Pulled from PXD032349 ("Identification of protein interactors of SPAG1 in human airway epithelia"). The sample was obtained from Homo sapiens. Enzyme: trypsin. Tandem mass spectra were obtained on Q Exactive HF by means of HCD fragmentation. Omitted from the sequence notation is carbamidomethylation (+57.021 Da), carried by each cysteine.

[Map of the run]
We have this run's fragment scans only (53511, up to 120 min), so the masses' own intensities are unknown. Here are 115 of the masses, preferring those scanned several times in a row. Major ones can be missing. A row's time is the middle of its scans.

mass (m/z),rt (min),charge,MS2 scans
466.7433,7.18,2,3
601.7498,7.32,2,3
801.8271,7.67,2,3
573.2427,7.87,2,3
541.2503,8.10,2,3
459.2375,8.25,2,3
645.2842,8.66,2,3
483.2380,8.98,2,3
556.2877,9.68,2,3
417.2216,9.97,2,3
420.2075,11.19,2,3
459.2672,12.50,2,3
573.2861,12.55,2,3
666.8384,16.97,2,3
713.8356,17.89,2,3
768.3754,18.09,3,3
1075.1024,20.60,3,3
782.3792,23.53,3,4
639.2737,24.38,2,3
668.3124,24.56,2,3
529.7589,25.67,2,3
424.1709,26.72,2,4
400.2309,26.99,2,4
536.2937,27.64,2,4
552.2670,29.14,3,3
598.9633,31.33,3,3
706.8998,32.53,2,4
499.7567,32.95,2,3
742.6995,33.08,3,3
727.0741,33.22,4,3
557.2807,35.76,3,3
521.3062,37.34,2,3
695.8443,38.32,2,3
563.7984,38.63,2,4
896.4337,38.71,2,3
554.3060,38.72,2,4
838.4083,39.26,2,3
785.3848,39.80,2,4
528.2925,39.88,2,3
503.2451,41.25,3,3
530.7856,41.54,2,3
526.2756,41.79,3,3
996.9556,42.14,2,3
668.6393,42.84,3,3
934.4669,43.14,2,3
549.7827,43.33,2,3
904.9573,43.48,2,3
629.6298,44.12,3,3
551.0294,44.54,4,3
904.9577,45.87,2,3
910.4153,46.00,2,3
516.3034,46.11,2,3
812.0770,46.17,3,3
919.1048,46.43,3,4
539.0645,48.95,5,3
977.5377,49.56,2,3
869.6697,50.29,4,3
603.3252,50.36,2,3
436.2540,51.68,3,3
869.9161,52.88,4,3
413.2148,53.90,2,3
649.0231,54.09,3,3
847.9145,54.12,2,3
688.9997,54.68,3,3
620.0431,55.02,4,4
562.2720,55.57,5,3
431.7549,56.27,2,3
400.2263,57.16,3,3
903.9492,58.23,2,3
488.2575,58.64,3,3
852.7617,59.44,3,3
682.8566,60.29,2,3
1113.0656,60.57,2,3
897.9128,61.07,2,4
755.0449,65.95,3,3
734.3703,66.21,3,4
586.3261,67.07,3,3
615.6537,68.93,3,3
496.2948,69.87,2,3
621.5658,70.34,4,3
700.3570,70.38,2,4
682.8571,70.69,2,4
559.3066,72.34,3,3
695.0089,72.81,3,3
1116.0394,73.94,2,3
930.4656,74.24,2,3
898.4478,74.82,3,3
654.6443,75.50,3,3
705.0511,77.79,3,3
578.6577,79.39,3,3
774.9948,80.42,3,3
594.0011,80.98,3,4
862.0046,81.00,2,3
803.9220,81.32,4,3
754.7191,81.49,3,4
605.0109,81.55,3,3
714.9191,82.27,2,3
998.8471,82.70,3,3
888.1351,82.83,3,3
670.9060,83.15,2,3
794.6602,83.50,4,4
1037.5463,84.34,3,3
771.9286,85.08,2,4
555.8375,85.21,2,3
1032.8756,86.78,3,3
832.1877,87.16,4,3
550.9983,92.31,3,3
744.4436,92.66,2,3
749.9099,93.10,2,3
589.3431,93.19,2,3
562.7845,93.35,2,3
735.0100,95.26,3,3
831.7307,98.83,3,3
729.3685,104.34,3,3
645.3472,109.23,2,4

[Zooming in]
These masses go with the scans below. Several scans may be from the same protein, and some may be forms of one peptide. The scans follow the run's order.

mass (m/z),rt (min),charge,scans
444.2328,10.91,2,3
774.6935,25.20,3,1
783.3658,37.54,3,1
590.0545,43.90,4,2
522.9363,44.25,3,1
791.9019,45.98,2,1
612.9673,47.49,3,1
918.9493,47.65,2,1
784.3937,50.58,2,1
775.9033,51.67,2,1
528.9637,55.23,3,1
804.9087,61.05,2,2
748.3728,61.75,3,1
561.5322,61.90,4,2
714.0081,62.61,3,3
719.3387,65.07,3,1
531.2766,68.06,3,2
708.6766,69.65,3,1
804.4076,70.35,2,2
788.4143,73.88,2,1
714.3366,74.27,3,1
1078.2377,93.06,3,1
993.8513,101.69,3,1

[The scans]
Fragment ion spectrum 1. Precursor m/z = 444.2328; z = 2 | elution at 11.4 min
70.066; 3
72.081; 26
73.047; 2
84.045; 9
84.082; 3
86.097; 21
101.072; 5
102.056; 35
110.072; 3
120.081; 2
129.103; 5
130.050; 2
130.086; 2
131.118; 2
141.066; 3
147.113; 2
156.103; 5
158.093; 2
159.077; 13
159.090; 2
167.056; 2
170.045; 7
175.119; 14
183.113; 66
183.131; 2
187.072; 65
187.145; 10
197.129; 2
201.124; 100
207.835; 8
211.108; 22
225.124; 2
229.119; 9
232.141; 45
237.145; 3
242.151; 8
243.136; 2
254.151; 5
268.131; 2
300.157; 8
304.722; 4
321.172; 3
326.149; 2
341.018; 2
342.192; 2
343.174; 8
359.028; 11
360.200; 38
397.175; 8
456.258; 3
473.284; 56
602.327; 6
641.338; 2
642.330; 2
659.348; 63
Putative peptide: EVGELQGR (99%)
Source protein: Myosin-14 (MYH14, Q7Z406)
Peak labels: {"72.081": "imm(V)", "84.045": "imm(E-H2O)", "86.097": "imm(L/I)", "101.072": "imm(Q)", "102.056": "a1", "158.093": "y1-NH3", "159.077": "GE-CO internal", "175.119": "y1", "187.072": "GE internal", "201.124": "a2", "211.108": "b2-H2O", "225.124": "EL-H2O internal", "229.119": "b2", "232.141": "y2", "237.145": "y4++", "242.151": "LQ internal", "243.136": "EL internal", "268.131": "b3-H2O", "300.157": "GEL internal", "321.172": "y6-H2O++", "342.192": "y3-H2O", "343.174": "y3-NH3", "360.200": "y3", "397.175": "b4-H2O", "456.258": "y4-NH3", "473.284": "y4", "602.327": "y5", "641.338": "y6-H2O", "659.348": "y6"}

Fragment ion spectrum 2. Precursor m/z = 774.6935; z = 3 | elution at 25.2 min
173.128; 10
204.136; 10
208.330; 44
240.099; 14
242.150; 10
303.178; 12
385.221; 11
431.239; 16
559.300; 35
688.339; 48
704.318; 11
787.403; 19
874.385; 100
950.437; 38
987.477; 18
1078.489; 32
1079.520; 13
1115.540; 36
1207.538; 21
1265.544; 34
Putative peptide: RLDGESSELQEQM[Dioxidation]VEQQQR (90%)
Source protein: Myosin-14 (MYH14, Q7Z406)
Peak labels: {"242.150": "LQ internal", "303.178": "y2", "385.221": "b3", "431.239": "y3", "559.300": "y4", "688.339": "y5", "787.403": "y6", "874.385": "b8", "950.437": "y7", "987.477": "b9", "1078.489": "y8", "1115.540": "b10", "1207.538": "y9"}

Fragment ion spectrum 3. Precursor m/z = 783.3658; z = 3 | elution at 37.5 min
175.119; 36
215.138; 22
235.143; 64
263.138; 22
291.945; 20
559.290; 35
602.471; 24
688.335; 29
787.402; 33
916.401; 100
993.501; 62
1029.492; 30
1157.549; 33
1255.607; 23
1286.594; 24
Putative peptide: [Acetyl]-RLDGESSELQEQM[Oxidation]VEQQQR (30%)
Source protein: Myosin-14 (MYH14, Q7Z406), if the peptide is right
Peak labels: {"175.119": "y1", "559.290": "y4", "688.335": "y5", "787.402": "y6", "916.401": "b8", "1029.492": "b9", "1157.549": "b10", "1255.607": "y10-CH4SO", "1286.594": "b11"}

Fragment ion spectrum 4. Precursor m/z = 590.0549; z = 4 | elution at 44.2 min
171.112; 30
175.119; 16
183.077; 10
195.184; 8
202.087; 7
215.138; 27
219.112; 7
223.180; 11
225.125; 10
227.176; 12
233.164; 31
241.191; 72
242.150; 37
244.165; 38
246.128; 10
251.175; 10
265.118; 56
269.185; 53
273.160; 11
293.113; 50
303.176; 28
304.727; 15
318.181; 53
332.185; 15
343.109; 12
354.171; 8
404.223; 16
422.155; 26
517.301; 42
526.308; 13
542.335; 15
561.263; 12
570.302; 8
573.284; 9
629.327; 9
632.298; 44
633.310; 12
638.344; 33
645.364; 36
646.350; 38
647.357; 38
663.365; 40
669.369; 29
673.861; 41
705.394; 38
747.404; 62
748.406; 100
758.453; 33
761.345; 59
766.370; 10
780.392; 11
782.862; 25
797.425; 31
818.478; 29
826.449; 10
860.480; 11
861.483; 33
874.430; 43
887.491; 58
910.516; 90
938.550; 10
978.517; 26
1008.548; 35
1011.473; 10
Putative peptide: RLQQHIQELEAHLEAEEGAR (99%)
Source protein: Myosin-14 (MYH14, Q7Z406)
Peak labels: {"175.119": "y1", "303.176": "y3", "332.185": "b5++", "526.308": "b4", "561.263": "y5", "629.327": "b10-H2O++", "632.298": "y6", "638.344": "b10++", "645.364": "b5-H2O", "646.350": "b5-NH3", "663.365": "b5", "673.861": "b11++", "758.453": "b6-H2O", "761.345": "y7", "782.862": "y14-NH3++", "874.430": "y8", "887.491": "b7-NH3", "1011.473": "y9"}

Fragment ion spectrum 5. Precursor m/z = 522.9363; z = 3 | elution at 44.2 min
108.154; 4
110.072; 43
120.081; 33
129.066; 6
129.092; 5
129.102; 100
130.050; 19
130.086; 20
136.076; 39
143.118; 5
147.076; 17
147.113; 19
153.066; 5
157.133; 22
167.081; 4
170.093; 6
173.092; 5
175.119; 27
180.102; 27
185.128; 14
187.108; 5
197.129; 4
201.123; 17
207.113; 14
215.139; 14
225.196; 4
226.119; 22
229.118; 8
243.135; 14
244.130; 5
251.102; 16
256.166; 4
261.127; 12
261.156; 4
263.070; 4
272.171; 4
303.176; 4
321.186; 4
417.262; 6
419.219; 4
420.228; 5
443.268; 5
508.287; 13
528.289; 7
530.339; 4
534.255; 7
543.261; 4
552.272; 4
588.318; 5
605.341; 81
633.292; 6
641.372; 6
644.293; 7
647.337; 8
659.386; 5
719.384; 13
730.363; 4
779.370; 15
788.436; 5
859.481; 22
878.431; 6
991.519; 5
Putative peptide: LM[Oxidation]ATLSNTNPSFVR (90%)
Source protein: Myosin-14 (MYH14, Q7Z406)
Peak labels: {"120.081": "imm(F)", "175.119": "y1", "197.129": "b2-CH4SO", "261.127": "b2", "303.176": "y5++", "508.287": "y4", "528.289": "b5-H2O", "588.318": "y5-NH3", "605.341": "y5", "719.384": "y6"}

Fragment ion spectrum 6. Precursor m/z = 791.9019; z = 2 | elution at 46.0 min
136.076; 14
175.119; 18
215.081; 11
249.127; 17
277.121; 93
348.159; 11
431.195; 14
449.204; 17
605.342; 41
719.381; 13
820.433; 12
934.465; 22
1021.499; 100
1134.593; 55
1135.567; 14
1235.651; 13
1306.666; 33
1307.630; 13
Relative to scan 5, the neutral mass is about 16.00 Da heavier. The peaks in common include scan 5's y1, y5 and y6. Moved by the same mass: that scan's b2 to 277.121.
Putative peptide: LM[Dioxidation]ATLSNTNPSFVR (90%)
Source protein: Myosin-14 (MYH14, Q7Z406)
Peak labels: {"175.119": "y1", "249.127": "a2", "277.121": "b2", "348.159": "b3", "431.195": "b4-H2O", "449.204": "b4", "605.342": "y5", "719.381": "y6", "820.433": "y7", "934.465": "y8", "1021.499": "y9", "1134.593": "y10", "1235.651": "y11", "1306.666": "y12"}

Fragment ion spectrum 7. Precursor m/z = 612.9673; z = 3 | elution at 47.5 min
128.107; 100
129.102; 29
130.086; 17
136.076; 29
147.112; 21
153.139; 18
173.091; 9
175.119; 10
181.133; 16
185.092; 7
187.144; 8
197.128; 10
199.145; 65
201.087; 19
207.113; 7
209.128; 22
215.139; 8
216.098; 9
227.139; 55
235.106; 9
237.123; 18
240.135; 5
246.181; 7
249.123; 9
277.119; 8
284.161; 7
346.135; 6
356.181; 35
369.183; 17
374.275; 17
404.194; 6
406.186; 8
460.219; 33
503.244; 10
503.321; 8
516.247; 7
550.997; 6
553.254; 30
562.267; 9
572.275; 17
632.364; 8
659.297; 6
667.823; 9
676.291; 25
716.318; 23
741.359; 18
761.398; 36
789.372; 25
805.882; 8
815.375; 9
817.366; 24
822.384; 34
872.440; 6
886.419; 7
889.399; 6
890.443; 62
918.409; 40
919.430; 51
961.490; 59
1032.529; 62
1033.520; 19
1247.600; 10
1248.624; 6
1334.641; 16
Putative peptide: [Acetyl]-LAEFSSQAAEEEEKVK (75%)
Source protein: Myosin-14 (MYH14, Q7Z406), if the peptide is right
Peak labels: {"128.107": "a1", "129.102": "y1-H2O", "130.086": "y1-NH3", "147.112": "y1", "173.091": "AE-CO internal", "199.145": "a2", "201.087": "AE internal", "207.113": "FS-CO internal", "209.128": "b2-H2O", "216.098": "SQ internal", "227.139": "b2", "235.106": "FS internal", "246.181": "y2", "249.123": "EF-CO internal", "277.119": "EF internal", "356.181": "b3", "374.275": "y3", "503.244": "b4", "503.321": "y4", "572.275": "b5-H2O", "632.364": "y5", "659.297": "b6-H2O", "667.823": "y12++", "741.359": "y13++", "761.398": "y6", "805.882": "y14++", "872.440": "y7-H2O", "890.443": "y7", "961.490": "y8", "1032.529": "y9", "1247.600": "y11", "1334.641": "y12"}

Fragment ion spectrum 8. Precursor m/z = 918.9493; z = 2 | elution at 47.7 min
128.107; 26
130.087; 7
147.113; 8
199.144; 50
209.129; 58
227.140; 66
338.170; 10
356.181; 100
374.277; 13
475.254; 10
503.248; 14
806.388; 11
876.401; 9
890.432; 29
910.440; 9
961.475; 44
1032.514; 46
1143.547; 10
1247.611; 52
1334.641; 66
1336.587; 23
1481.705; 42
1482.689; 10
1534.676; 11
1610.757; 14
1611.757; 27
Putative peptide: [Acetyl]-LAEFSSQAAEEEEKVK (85%)
Source protein: Myosin-14 (MYH14, Q7Z406)
Peak labels: {"128.107": "a1", "130.087": "y1-NH3", "147.113": "y1", "199.144": "a2", "209.129": "b2-H2O", "227.140": "b2", "338.170": "b3-H2O", "356.181": "b3", "374.277": "y3", "475.254": "a4", "503.248": "b4", "876.401": "b8", "890.432": "y7", "910.440": "prec-NH3++", "961.475": "y8", "1032.514": "y9", "1143.547": "y10-NH3", "1247.611": "y11", "1334.641": "y12", "1481.705": "y13", "1610.757": "y14", "1611.757": "y14 M+1"}

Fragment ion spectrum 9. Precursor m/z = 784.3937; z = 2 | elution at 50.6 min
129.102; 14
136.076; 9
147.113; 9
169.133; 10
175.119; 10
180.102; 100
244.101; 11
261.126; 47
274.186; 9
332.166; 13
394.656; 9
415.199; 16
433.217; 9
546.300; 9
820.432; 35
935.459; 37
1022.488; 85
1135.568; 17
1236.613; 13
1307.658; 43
Putative peptide: LM[Oxidation]ATLSN[Deamidated]TNPSFVR (98%)
Source protein: Myosin-14 (MYH14, Q7Z406)
Peak labels: {"175.119": "y1", "261.126": "b2", "274.186": "y2", "332.166": "b3", "415.199": "b4-H2O", "433.217": "b4", "546.300": "b5", "820.432": "y7", "935.459": "y8", "1022.488": "y9", "1135.568": "y10", "1236.613": "y11", "1307.658": "y12"}

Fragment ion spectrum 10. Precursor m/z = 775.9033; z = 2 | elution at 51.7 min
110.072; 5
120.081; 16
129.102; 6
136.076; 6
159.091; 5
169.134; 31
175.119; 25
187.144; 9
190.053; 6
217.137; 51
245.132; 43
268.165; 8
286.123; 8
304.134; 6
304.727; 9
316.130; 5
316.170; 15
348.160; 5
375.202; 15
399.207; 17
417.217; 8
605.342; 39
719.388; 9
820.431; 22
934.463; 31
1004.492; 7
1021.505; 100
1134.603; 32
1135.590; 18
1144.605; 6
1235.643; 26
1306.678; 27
Relative to scan 5, this peptide measures about 16.00 Da lighter. Shared peaks include that scan's y1, y5 and y6. Moved by the same mass: scan 5's b2 to 245.132.
Putative peptide: LMATLSNTNPSFVR (99%)
Source protein: Myosin-14 (MYH14, Q7Z406)
Peak labels: {"120.081": "imm(F)", "175.119": "y1", "217.137": "a2", "245.132": "b2", "286.123": "MAT-H2O internal", "304.134": "MAT internal", "316.170": "b3", "399.207": "b4-H2O", "417.217": "b4", "605.342": "y5", "719.388": "y6", "820.431": "y7", "1004.492": "y9-NH3", "1021.505": "y9", "1134.603": "y10", "1235.643": "y11", "1306.678": "y12"}

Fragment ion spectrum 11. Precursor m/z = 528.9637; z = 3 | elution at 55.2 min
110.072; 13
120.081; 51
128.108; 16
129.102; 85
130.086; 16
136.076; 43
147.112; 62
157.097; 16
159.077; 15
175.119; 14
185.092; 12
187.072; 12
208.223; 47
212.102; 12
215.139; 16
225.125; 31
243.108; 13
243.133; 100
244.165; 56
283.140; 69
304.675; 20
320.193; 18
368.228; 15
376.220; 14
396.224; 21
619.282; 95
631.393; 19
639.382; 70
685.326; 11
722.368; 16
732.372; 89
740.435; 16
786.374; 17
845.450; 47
Putative peptide: [Acetyl]-QRYEILTPNAIPK (85%)
Source protein: Myosin-14 (MYH14, Q7Z406) (or a close relative)
Peak labels: {"129.102": "y1-H2O", "130.086": "y1-NH3", "136.076": "imm(Y)", "147.112": "y1", "212.102": "PN internal", "215.139": "LT internal", "225.125": "EI-H2O internal", "243.133": "EI internal", "244.165": "y2", "283.140": "PNA internal", "320.193": "y6++", "396.224": "PNAI internal", "619.282": "b4", "639.382": "y6", "732.372": "b5", "740.435": "y7", "845.450": "b6"}

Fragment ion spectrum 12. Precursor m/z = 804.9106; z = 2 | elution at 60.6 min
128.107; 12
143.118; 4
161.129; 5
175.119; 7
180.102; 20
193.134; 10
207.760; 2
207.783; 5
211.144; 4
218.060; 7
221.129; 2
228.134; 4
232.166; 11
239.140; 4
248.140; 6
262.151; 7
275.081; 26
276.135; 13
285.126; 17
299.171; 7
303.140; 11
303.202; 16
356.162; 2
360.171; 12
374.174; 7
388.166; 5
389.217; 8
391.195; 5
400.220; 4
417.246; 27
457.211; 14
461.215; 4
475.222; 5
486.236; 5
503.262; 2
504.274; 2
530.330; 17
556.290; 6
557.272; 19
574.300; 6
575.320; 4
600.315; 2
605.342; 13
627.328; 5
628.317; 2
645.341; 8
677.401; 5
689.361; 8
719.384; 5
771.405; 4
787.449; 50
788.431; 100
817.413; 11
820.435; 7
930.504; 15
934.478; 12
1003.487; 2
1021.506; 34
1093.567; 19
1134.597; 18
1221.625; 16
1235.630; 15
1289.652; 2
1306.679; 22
Against scan 5, this peptide measures about 42.02 Da heavier. Recurring here: that scan's y1, y5 and y6. Shifted by that mass: that scan's b2 to 303.140.
Putative peptide: [Acetyl]-LM[Oxidation]ATLSNTNPSFVR (85%)
Source protein: Myosin-14 (MYH14, Q7Z406)
Peak labels: {"128.107": "a1", "175.119": "y1", "239.140": "b2-CH4SO", "285.126": "b2-H2O", "303.140": "b2", "356.162": "b3-H2O", "374.174": "b3", "457.211": "b4-H2O", "475.222": "b4", "605.342": "y5", "719.384": "y6", "820.435": "y7", "934.478": "y8", "1003.487": "y9-H2O", "1021.506": "y9", "1134.597": "y10", "1235.630": "y11", "1289.652": "y12-NH3", "1306.679": "y12"}

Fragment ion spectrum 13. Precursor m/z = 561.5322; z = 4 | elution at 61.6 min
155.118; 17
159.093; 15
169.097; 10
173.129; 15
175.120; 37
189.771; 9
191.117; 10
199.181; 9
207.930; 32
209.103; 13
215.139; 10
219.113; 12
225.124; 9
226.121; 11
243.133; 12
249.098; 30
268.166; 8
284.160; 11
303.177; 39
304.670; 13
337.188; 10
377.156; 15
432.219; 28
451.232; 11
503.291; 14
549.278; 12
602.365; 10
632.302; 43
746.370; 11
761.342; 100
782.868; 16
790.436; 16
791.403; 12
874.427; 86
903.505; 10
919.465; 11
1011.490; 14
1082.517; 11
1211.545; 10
Against scan 4, this peptide measures about 114.09 Da lighter. The peaks in common include that scan's y1, y3, y6, y7, y8 and y9. Moved by the same mass: that scan's b5 to 549.278 (b4 here).
Putative peptide: [Acetyl]-LQQHIQELEAHLEAEEGAR (85%)
Source protein: Myosin-14 (MYH14, Q7Z406)
Peak labels: {"175.120": "y1", "209.103": "AH internal", "215.139": "EL-CO internal", "225.124": "EL-H2O internal", "243.133": "EL internal", "284.160": "b2", "303.177": "y3", "432.219": "y4", "451.232": "b7-H2O++", "549.278": "b4", "632.302": "y6", "761.342": "y7", "782.868": "y14-NH3++", "874.427": "y8", "919.465": "b7", "1011.490": "y9", "1082.517": "y10"}

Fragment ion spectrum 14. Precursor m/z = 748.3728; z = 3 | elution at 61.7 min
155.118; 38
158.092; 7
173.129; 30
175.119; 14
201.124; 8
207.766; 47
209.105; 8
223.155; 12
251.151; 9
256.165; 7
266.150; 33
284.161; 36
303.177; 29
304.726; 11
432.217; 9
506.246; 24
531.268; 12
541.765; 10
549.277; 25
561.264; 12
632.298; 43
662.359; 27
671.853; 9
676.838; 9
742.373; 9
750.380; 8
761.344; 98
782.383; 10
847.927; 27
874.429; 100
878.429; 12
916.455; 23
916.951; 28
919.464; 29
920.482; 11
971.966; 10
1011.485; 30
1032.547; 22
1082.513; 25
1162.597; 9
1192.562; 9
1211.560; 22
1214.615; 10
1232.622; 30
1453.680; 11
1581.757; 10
Same neutral mass as scan 13, in a different charge state and at about the same time. The peaks in common include scan 13's y1, y3, y4, y6, y7, y8, y9 and y10.
Putative peptide: [Acetyl]-LQQHIQELEAHLEAEEGAR (80%)
Source protein: Myosin-14 (MYH14, Q7Z406), if the peptide is right
Peak labels: {"158.092": "y1-NH3", "175.119": "y1", "209.105": "AH internal", "223.155": "HI-CO internal", "251.151": "HI internal", "256.165": "a2", "266.150": "b2-H2O", "284.161": "b2", "303.177": "y3", "432.217": "y4", "506.246": "y9++", "531.268": "b4-H2O", "541.765": "y10++", "549.277": "b4", "561.264": "y5", "632.298": "y6", "662.359": "b5", "676.838": "b11-NH3++", "742.373": "prec-H2O+++", "761.344": "y7", "782.383": "y14-H2O++", "847.927": "y15++", "874.429": "y8", "916.455": "y16++", "916.951": "y16++ M+1", "919.464": "b7", "971.966": "y17-NH3++", "1011.485": "y9", "1032.547": "b8", "1082.513": "y10", "1211.560": "y11", "1214.615": "b10-H2O", "1232.622": "b10", "1453.680": "y13", "1581.757": "y14"}

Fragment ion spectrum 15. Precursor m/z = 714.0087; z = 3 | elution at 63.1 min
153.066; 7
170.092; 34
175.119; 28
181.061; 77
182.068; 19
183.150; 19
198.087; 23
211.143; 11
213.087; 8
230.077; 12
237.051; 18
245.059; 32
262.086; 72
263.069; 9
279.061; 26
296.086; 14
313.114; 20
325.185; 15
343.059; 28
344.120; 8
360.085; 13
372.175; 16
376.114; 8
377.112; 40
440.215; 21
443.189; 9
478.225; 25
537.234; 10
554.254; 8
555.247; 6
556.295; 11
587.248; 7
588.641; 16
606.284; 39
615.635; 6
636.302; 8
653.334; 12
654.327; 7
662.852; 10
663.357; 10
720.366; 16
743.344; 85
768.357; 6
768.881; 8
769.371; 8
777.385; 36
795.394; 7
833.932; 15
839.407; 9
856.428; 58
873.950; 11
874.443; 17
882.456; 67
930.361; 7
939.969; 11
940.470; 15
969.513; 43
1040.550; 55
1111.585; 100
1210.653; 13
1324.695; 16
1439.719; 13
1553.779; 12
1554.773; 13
Putative peptide: NM[Oxidation]DPLNDNVAALLHQSTDR (99%)
Source protein: Myosin-14 (MYH14, Q7Z406)
Peak labels: {"175.119": "y1", "183.150": "PL-CO internal", "198.087": "b2-CH4SO", "211.143": "PL internal", "213.087": "DP internal", "230.077": "ND internal", "245.059": "b2-NH3", "262.086": "b2", "263.069": "M[Oxidation]D internal", "313.114": "b3-CH4SO", "325.185": "PLN internal", "344.120": "NDN internal", "360.085": "b3-NH3", "372.175": "y6++", "377.112": "b3", "440.215": "DPLN internal", "443.189": "NDNV internal", "478.225": "y4", "554.254": "PLNDN internal", "556.295": "y10++", "587.248": "b5", "588.641": "y16+++", "606.284": "y5", "662.852": "y12++", "663.357": "y12++ M+1", "720.366": "y13++", "743.344": "y6", "768.881": "y14-NH3++", "777.385": "y14++", "833.932": "y15++", "839.407": "y7-NH3", "856.428": "y7", "873.950": "y16-NH3++", "874.443": "y16-NH3++ M+1", "882.456": "y16++", "930.361": "b8", "939.969": "y17++", "940.470": "y17++ M+1", "969.513": "y8", "1040.550": "y9", "1111.585": "y10", "1210.653": "y11", "1324.695": "y12", "1439.719": "y13", "1553.779": "y14", "1554.773": "y14 M+1"}

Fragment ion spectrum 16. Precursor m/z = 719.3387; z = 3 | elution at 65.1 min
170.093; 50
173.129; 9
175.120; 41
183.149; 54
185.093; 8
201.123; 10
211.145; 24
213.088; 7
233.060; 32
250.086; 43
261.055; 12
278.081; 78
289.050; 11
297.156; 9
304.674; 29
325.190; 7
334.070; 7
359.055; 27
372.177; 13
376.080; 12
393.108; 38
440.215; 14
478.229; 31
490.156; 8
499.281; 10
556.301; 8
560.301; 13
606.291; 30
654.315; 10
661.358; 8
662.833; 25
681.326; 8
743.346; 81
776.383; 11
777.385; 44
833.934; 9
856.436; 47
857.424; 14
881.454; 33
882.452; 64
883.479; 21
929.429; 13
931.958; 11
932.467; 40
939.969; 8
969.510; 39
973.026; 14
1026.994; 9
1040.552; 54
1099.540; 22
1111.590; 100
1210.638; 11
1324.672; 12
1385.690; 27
Compared with scan 15, the neutral mass is about 15.99 Da heavier. The peaks in common include scan 15's y10, y10++, y11, y12, y14++, y15++, y16++ and y17++. Shifted by that mass: scan 15's b2 to 278.081, b3 to 393.108.
Putative peptide: NM[Dioxidation]DPLNDNVAALLHQSTDR (90%)
Source protein: Myosin-14 (MYH14, Q7Z406)
Peak labels: {"175.120": "y1", "183.149": "PL-CO internal", "185.093": "DP-CO internal", "211.145": "PL internal", "213.088": "DP internal", "250.086": "a2", "261.055": "b2-NH3", "278.081": "b2", "325.190": "PLN internal", "372.177": "y6++", "376.080": "b3-NH3", "393.108": "b3", "440.215": "DPLN internal", "478.229": "y4", "490.156": "b4", "556.301": "y10++", "606.291": "y5", "681.326": "y18+++", "743.346": "y6", "777.385": "y14++", "833.934": "y15++", "856.436": "y7", "882.452": "y16++", "939.969": "y17++", "969.510": "y8", "1040.552": "y9", "1111.590": "y10", "1210.638": "y11", "1324.672": "y12"}

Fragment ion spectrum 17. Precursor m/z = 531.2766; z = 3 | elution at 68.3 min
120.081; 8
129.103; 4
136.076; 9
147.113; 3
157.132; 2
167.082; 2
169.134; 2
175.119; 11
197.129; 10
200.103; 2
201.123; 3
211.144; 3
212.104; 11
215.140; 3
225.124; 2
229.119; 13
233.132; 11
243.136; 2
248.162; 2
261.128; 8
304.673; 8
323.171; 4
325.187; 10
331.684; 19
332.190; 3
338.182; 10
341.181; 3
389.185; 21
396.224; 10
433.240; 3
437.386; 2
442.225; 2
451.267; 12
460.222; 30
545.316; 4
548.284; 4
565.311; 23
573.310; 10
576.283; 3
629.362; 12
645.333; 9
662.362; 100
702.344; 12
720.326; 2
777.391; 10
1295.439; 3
Putative peptide: M[Oxidation]IQALELDPNLYR (99%)
Source protein: Myosin-14 (MYH14, Q7Z406)
Peak labels: {"136.076": "imm(Y)", "175.119": "y1", "197.129": "b2-CH4SO", "200.103": "QA internal", "201.123": "LD-CO internal", "212.104": "PN internal", "215.140": "LE-CO internal", "225.124": "LE-H2O internal", "229.119": "LD internal", "233.132": "a2", "243.136": "LE internal", "261.128": "b2", "323.171": "y5-NH3++", "325.187": "b3-CH4SO", "331.684": "y5++", "338.182": "y2", "389.185": "b3", "396.224": "b4-CH4SO", "451.267": "y3", "460.222": "b4", "548.284": "y4-NH3", "565.311": "y4", "573.310": "b5", "645.333": "y5-NH3", "662.362": "y5", "702.344": "b6", "777.391": "y6"}

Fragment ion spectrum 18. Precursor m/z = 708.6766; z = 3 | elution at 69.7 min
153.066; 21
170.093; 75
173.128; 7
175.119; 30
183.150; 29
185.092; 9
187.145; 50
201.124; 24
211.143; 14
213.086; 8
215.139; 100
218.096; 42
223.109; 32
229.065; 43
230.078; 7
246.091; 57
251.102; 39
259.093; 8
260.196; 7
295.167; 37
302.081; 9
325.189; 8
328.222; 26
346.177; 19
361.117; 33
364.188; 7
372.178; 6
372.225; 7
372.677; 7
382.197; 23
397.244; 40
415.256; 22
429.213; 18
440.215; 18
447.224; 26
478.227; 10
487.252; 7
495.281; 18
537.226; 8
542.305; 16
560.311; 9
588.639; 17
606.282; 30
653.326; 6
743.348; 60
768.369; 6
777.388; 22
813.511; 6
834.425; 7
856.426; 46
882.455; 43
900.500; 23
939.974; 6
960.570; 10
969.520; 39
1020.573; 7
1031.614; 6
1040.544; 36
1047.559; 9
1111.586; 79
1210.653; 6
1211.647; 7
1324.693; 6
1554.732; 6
Relative to scan 15, this peptide measures about 16.00 Da lighter. Recurring here: scan 15's y9, y10, y11, y12, y14++, y16++, y16+++ and y17++. Shifted by that mass: scan 15's b2 to 246.091, b3 to 361.117.
Putative peptide: NMDPLNDNVAALLHQSTDR (99%)
Source protein: Myosin-14 (MYH14, Q7Z406)
Peak labels: {"175.119": "y1", "183.150": "PL-CO internal", "185.092": "DP-CO internal", "211.143": "PL internal", "213.086": "DP internal", "218.096": "a2", "229.065": "b2-NH3", "230.078": "ND internal", "246.091": "b2", "325.189": "PLN internal", "361.117": "b3", "372.178": "y6++", "440.215": "DPLN internal", "478.227": "y4", "588.639": "y16+++", "606.282": "y5", "653.326": "PLNDNV internal", "743.348": "y6", "777.388": "y14++", "856.426": "y7", "882.455": "y16++", "939.974": "y17++", "969.520": "y8", "1040.544": "y9", "1111.586": "y10", "1210.653": "y11", "1211.647": "y11 M+1", "1324.693": "y12"}

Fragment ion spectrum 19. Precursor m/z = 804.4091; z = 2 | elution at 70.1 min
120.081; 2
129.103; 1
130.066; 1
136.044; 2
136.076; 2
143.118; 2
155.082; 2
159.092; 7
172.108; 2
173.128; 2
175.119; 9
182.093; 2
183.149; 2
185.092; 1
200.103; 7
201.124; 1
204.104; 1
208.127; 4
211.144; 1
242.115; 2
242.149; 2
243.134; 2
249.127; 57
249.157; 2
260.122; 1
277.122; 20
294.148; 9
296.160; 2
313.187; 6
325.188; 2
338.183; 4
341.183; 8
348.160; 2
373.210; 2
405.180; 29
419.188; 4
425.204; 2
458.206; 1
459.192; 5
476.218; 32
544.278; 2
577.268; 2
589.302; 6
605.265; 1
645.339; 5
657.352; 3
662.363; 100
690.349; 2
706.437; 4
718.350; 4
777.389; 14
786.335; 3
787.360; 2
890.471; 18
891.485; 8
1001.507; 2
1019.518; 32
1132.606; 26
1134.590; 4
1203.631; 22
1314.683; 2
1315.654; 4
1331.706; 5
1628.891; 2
Compared with scan 17, the neutral mass is about 16.00 Da heavier. The peaks in common include that scan's y1, y2, y5 and y6. Shifted by that mass: scan 17's b2 to 277.122, b3 to 405.180, b4 to 476.218, b5 to 589.302, b6 to 718.350.
Putative peptide: M[Dioxidation]IQALELDPNLYR (85%)
Source protein: Myosin-14 (MYH14, Q7Z406)
Peak labels: {"136.044": "a1", "136.076": "imm(Y)", "172.108": "QA-CO internal", "175.119": "y1", "200.103": "QA internal", "242.149": "IQ internal", "243.134": "LE internal", "249.127": "a2", "277.122": "b2", "313.187": "IQA internal", "325.188": "PNL internal", "338.183": "y2", "405.180": "b3", "458.206": "b4-H2O", "459.192": "b4-NH3", "476.218": "b4", "589.302": "b5", "645.339": "y5-NH3", "657.352": "y11-H2O++", "662.363": "y5", "690.349": "a6", "718.350": "b6", "777.389": "y6", "890.471": "y7", "1001.507": "y8-H2O", "1019.518": "y8", "1132.606": "y9", "1203.631": "y10", "1331.706": "y11"}

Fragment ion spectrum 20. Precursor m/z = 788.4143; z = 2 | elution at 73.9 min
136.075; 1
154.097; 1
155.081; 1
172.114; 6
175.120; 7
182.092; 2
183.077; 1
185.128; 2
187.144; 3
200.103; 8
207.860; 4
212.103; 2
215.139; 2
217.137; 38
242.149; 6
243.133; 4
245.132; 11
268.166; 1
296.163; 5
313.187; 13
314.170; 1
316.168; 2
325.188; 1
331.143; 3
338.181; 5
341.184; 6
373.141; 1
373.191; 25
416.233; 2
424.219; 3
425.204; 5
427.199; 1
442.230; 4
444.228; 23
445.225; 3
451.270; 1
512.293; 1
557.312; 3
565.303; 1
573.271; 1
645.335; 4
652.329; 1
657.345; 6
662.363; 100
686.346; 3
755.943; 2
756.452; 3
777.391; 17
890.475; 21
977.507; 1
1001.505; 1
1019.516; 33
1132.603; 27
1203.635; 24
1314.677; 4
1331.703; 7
Relative to scan 17, the neutral mass is about 15.99 Da lighter. Shared peaks include that scan's y1, y2, y3, y5 and y6. Moved by the same mass: scan 17's b2 to 245.132, b3 to 373.191, b4 to 444.228, b5 to 557.312.
Putative peptide: MIQALELDPNLYR (99%)
Source protein: Myosin-14 (MYH14, Q7Z406)
Peak labels: {"136.075": "imm(Y)", "175.120": "y1", "185.128": "AL internal", "200.103": "QA internal", "212.103": "PN internal", "215.139": "LE-CO internal", "217.137": "a2", "242.149": "IQ internal", "243.133": "LE internal", "245.132": "b2", "296.163": "ALE-H2O internal", "313.187": "IQA internal", "314.170": "ALE internal", "325.188": "PNL internal", "338.181": "y2", "373.191": "b3", "416.233": "a4", "427.199": "b4-NH3", "442.230": "QALE internal", "444.228": "b4", "451.270": "y3", "557.312": "b5", "645.335": "y5-NH3", "657.345": "y11-H2O++", "662.363": "y5", "777.391": "y6", "890.475": "y7", "1001.505": "y8-H2O", "1019.516": "y8", "1132.603": "y9", "1203.635": "y10", "1314.677": "y11-NH3", "1331.703": "y11"}

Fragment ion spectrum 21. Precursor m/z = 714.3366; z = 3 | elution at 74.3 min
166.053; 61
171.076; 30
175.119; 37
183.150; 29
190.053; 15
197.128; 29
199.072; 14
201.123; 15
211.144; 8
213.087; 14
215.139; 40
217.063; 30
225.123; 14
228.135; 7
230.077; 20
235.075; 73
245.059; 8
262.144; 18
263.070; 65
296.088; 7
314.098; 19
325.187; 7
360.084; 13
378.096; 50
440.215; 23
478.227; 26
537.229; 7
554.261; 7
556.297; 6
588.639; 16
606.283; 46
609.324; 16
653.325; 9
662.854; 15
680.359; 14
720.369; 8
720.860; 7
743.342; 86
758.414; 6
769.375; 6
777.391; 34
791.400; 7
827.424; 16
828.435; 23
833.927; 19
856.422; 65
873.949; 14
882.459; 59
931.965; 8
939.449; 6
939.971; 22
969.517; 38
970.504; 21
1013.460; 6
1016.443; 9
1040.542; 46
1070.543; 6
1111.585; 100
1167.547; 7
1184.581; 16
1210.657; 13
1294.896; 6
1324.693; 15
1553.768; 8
Against scan 15, this peptide measures about 0.98 Da heavier. The peaks in common include that scan's y12++, y13++, y14, y14++, y15++, y16++, y16+++ and y17++. Shifted by that mass: scan 15's b2 to 263.070, b3 to 378.096.
Putative peptide: N[Deamidated]M[Oxidation]DPLNDNVAALLHQSTDR (99%)
Source protein: Myosin-14 (MYH14, Q7Z406)
Peak labels: {"175.119": "y1", "183.150": "PL-CO internal", "199.072": "b2-CH4SO", "211.144": "PL internal", "213.087": "DP internal", "228.135": "LN internal", "230.077": "ND internal", "235.075": "a2", "245.059": "b2-H2O", "263.070": "b2", "314.098": "b3-CH4SO", "325.187": "PLN internal", "360.084": "b3-H2O", "378.096": "b3", "440.215": "DPLN internal", "478.227": "y4", "554.261": "PLNDN internal", "556.297": "y10++", "588.639": "y16+++", "606.283": "y5", "653.325": "PLNDNV internal", "662.854": "y12++", "720.369": "y13++", "743.342": "y6", "777.391": "y14++", "833.927": "y15++", "856.422": "y7", "873.949": "y16-NH3++", "882.459": "y16++", "939.971": "y17++", "969.517": "y8", "1040.542": "y9", "1111.585": "y10", "1210.657": "y11", "1324.693": "y12", "1553.768": "y14"}

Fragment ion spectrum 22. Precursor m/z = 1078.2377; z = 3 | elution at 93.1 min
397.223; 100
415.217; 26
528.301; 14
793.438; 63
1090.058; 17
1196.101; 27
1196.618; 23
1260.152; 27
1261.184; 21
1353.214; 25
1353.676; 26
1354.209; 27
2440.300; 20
Putative peptide: LTAEIWKDVEGIVGLEQVSSLGDGPPGGRPR (60%)
Source protein: Myosin-14 (MYH14, Q7Z406), if the peptide is right
Peak labels: {"397.223": "y8++", "415.217": "b4", "528.301": "b5", "793.438": "y8", "1196.101": "y24++", "1260.152": "y25++", "1353.214": "y26++", "2440.300": "b23"}

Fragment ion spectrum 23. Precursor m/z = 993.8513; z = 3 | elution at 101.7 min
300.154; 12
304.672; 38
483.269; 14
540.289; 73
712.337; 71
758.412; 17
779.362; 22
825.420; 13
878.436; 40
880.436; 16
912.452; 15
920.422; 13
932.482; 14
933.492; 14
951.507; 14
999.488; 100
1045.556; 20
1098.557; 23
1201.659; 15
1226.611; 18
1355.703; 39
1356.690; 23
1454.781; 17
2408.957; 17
Putative peptide: LTAEIWKDVEGIVGLEQVSSLGDGPPGGR (90%)
Source protein: Myosin-14 (MYH14, Q7Z406)
Peak labels: {"300.154": "EGI internal", "483.269": "y5", "540.289": "y6", "712.337": "y8", "825.420": "y9", "912.452": "y10", "932.482": "b17-H2O++", "999.488": "y11", "1098.557": "y12", "1226.611": "y13", "1355.703": "b12", "1454.781": "b13"}

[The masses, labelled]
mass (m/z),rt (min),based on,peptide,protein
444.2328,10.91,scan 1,EVGELQGR,MYH14
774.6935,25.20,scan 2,RLDGESSELQEQM[Dioxidation]VEQQQR,MYH14
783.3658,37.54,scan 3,[Acetyl]-RLDGESSELQEQM[Oxidation]VEQQQR (only a guess),"MYH14, if the peptide is right"
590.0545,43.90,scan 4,RLQQHIQELEAHLEAEEGAR,MYH14
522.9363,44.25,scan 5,LM[Oxidation]ATLSNTNPSFVR,MYH14
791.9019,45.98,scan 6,LM[Dioxidation]ATLSNTNPSFVR,MYH14
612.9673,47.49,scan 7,[Acetyl]-LAEFSSQAAEEEEKVK (uncertain),"MYH14, if the peptide is right"
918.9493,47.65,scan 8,[Acetyl]-LAEFSSQAAEEEEKVK,MYH14
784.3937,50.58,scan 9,LM[Oxidation]ATLSN[Deamidated]TNPSFVR,MYH14
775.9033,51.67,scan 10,LMATLSNTNPSFVR,MYH14
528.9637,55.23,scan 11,[Acetyl]-QRYEILTPNAIPK,MYH14 (or a close relative)
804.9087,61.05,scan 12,[Acetyl]-LM[Oxidation]ATLSNTNPSFVR,MYH14
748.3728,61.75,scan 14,[Acetyl]-LQQHIQELEAHLEAEEGAR (uncertain),"MYH14, if the peptide is right"
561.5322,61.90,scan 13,[Acetyl]-LQQHIQELEAHLEAEEGAR,MYH14
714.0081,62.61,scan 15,NM[Oxidation]DPLNDNVAALLHQSTDR,MYH14
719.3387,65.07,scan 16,NM[Dioxidation]DPLNDNVAALLHQSTDR,MYH14
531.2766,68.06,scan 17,M[Oxidation]IQALELDPNLYR,MYH14
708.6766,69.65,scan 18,NMDPLNDNVAALLHQSTDR,MYH14
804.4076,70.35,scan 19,M[Dioxidation]IQALELDPNLYR,MYH14
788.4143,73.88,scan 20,MIQALELDPNLYR,MYH14
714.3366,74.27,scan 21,N[Deamidated]M[Oxidation]DPLNDNVAALLHQSTDR,MYH14
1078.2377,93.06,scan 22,LTAEIWKDVEGIVGLEQVSSLGDGPPGGRPR (uncertain),"MYH14, if the peptide is right"
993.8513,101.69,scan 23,LTAEIWKDVEGIVGLEQVSSLGDGPPGGR,MYH14

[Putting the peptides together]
- Scans 1, 2, 4, 5, 6, 8, 9, 10, 11, 12, 13, 15, 16, 17, 18, 19, 20, 21 and 23: 10 peptides of Myosin-14 (MYH14, Q7Z406). These scans cover residues 614-661, 681-694, 743-755, 767-779, 891-898, 964-983, 1025-1040 and 1076-1094 of its 1995 residues. 1 of the peptides could also come from a close relative. Scans 3, 7, 14 and 22 may belong here too.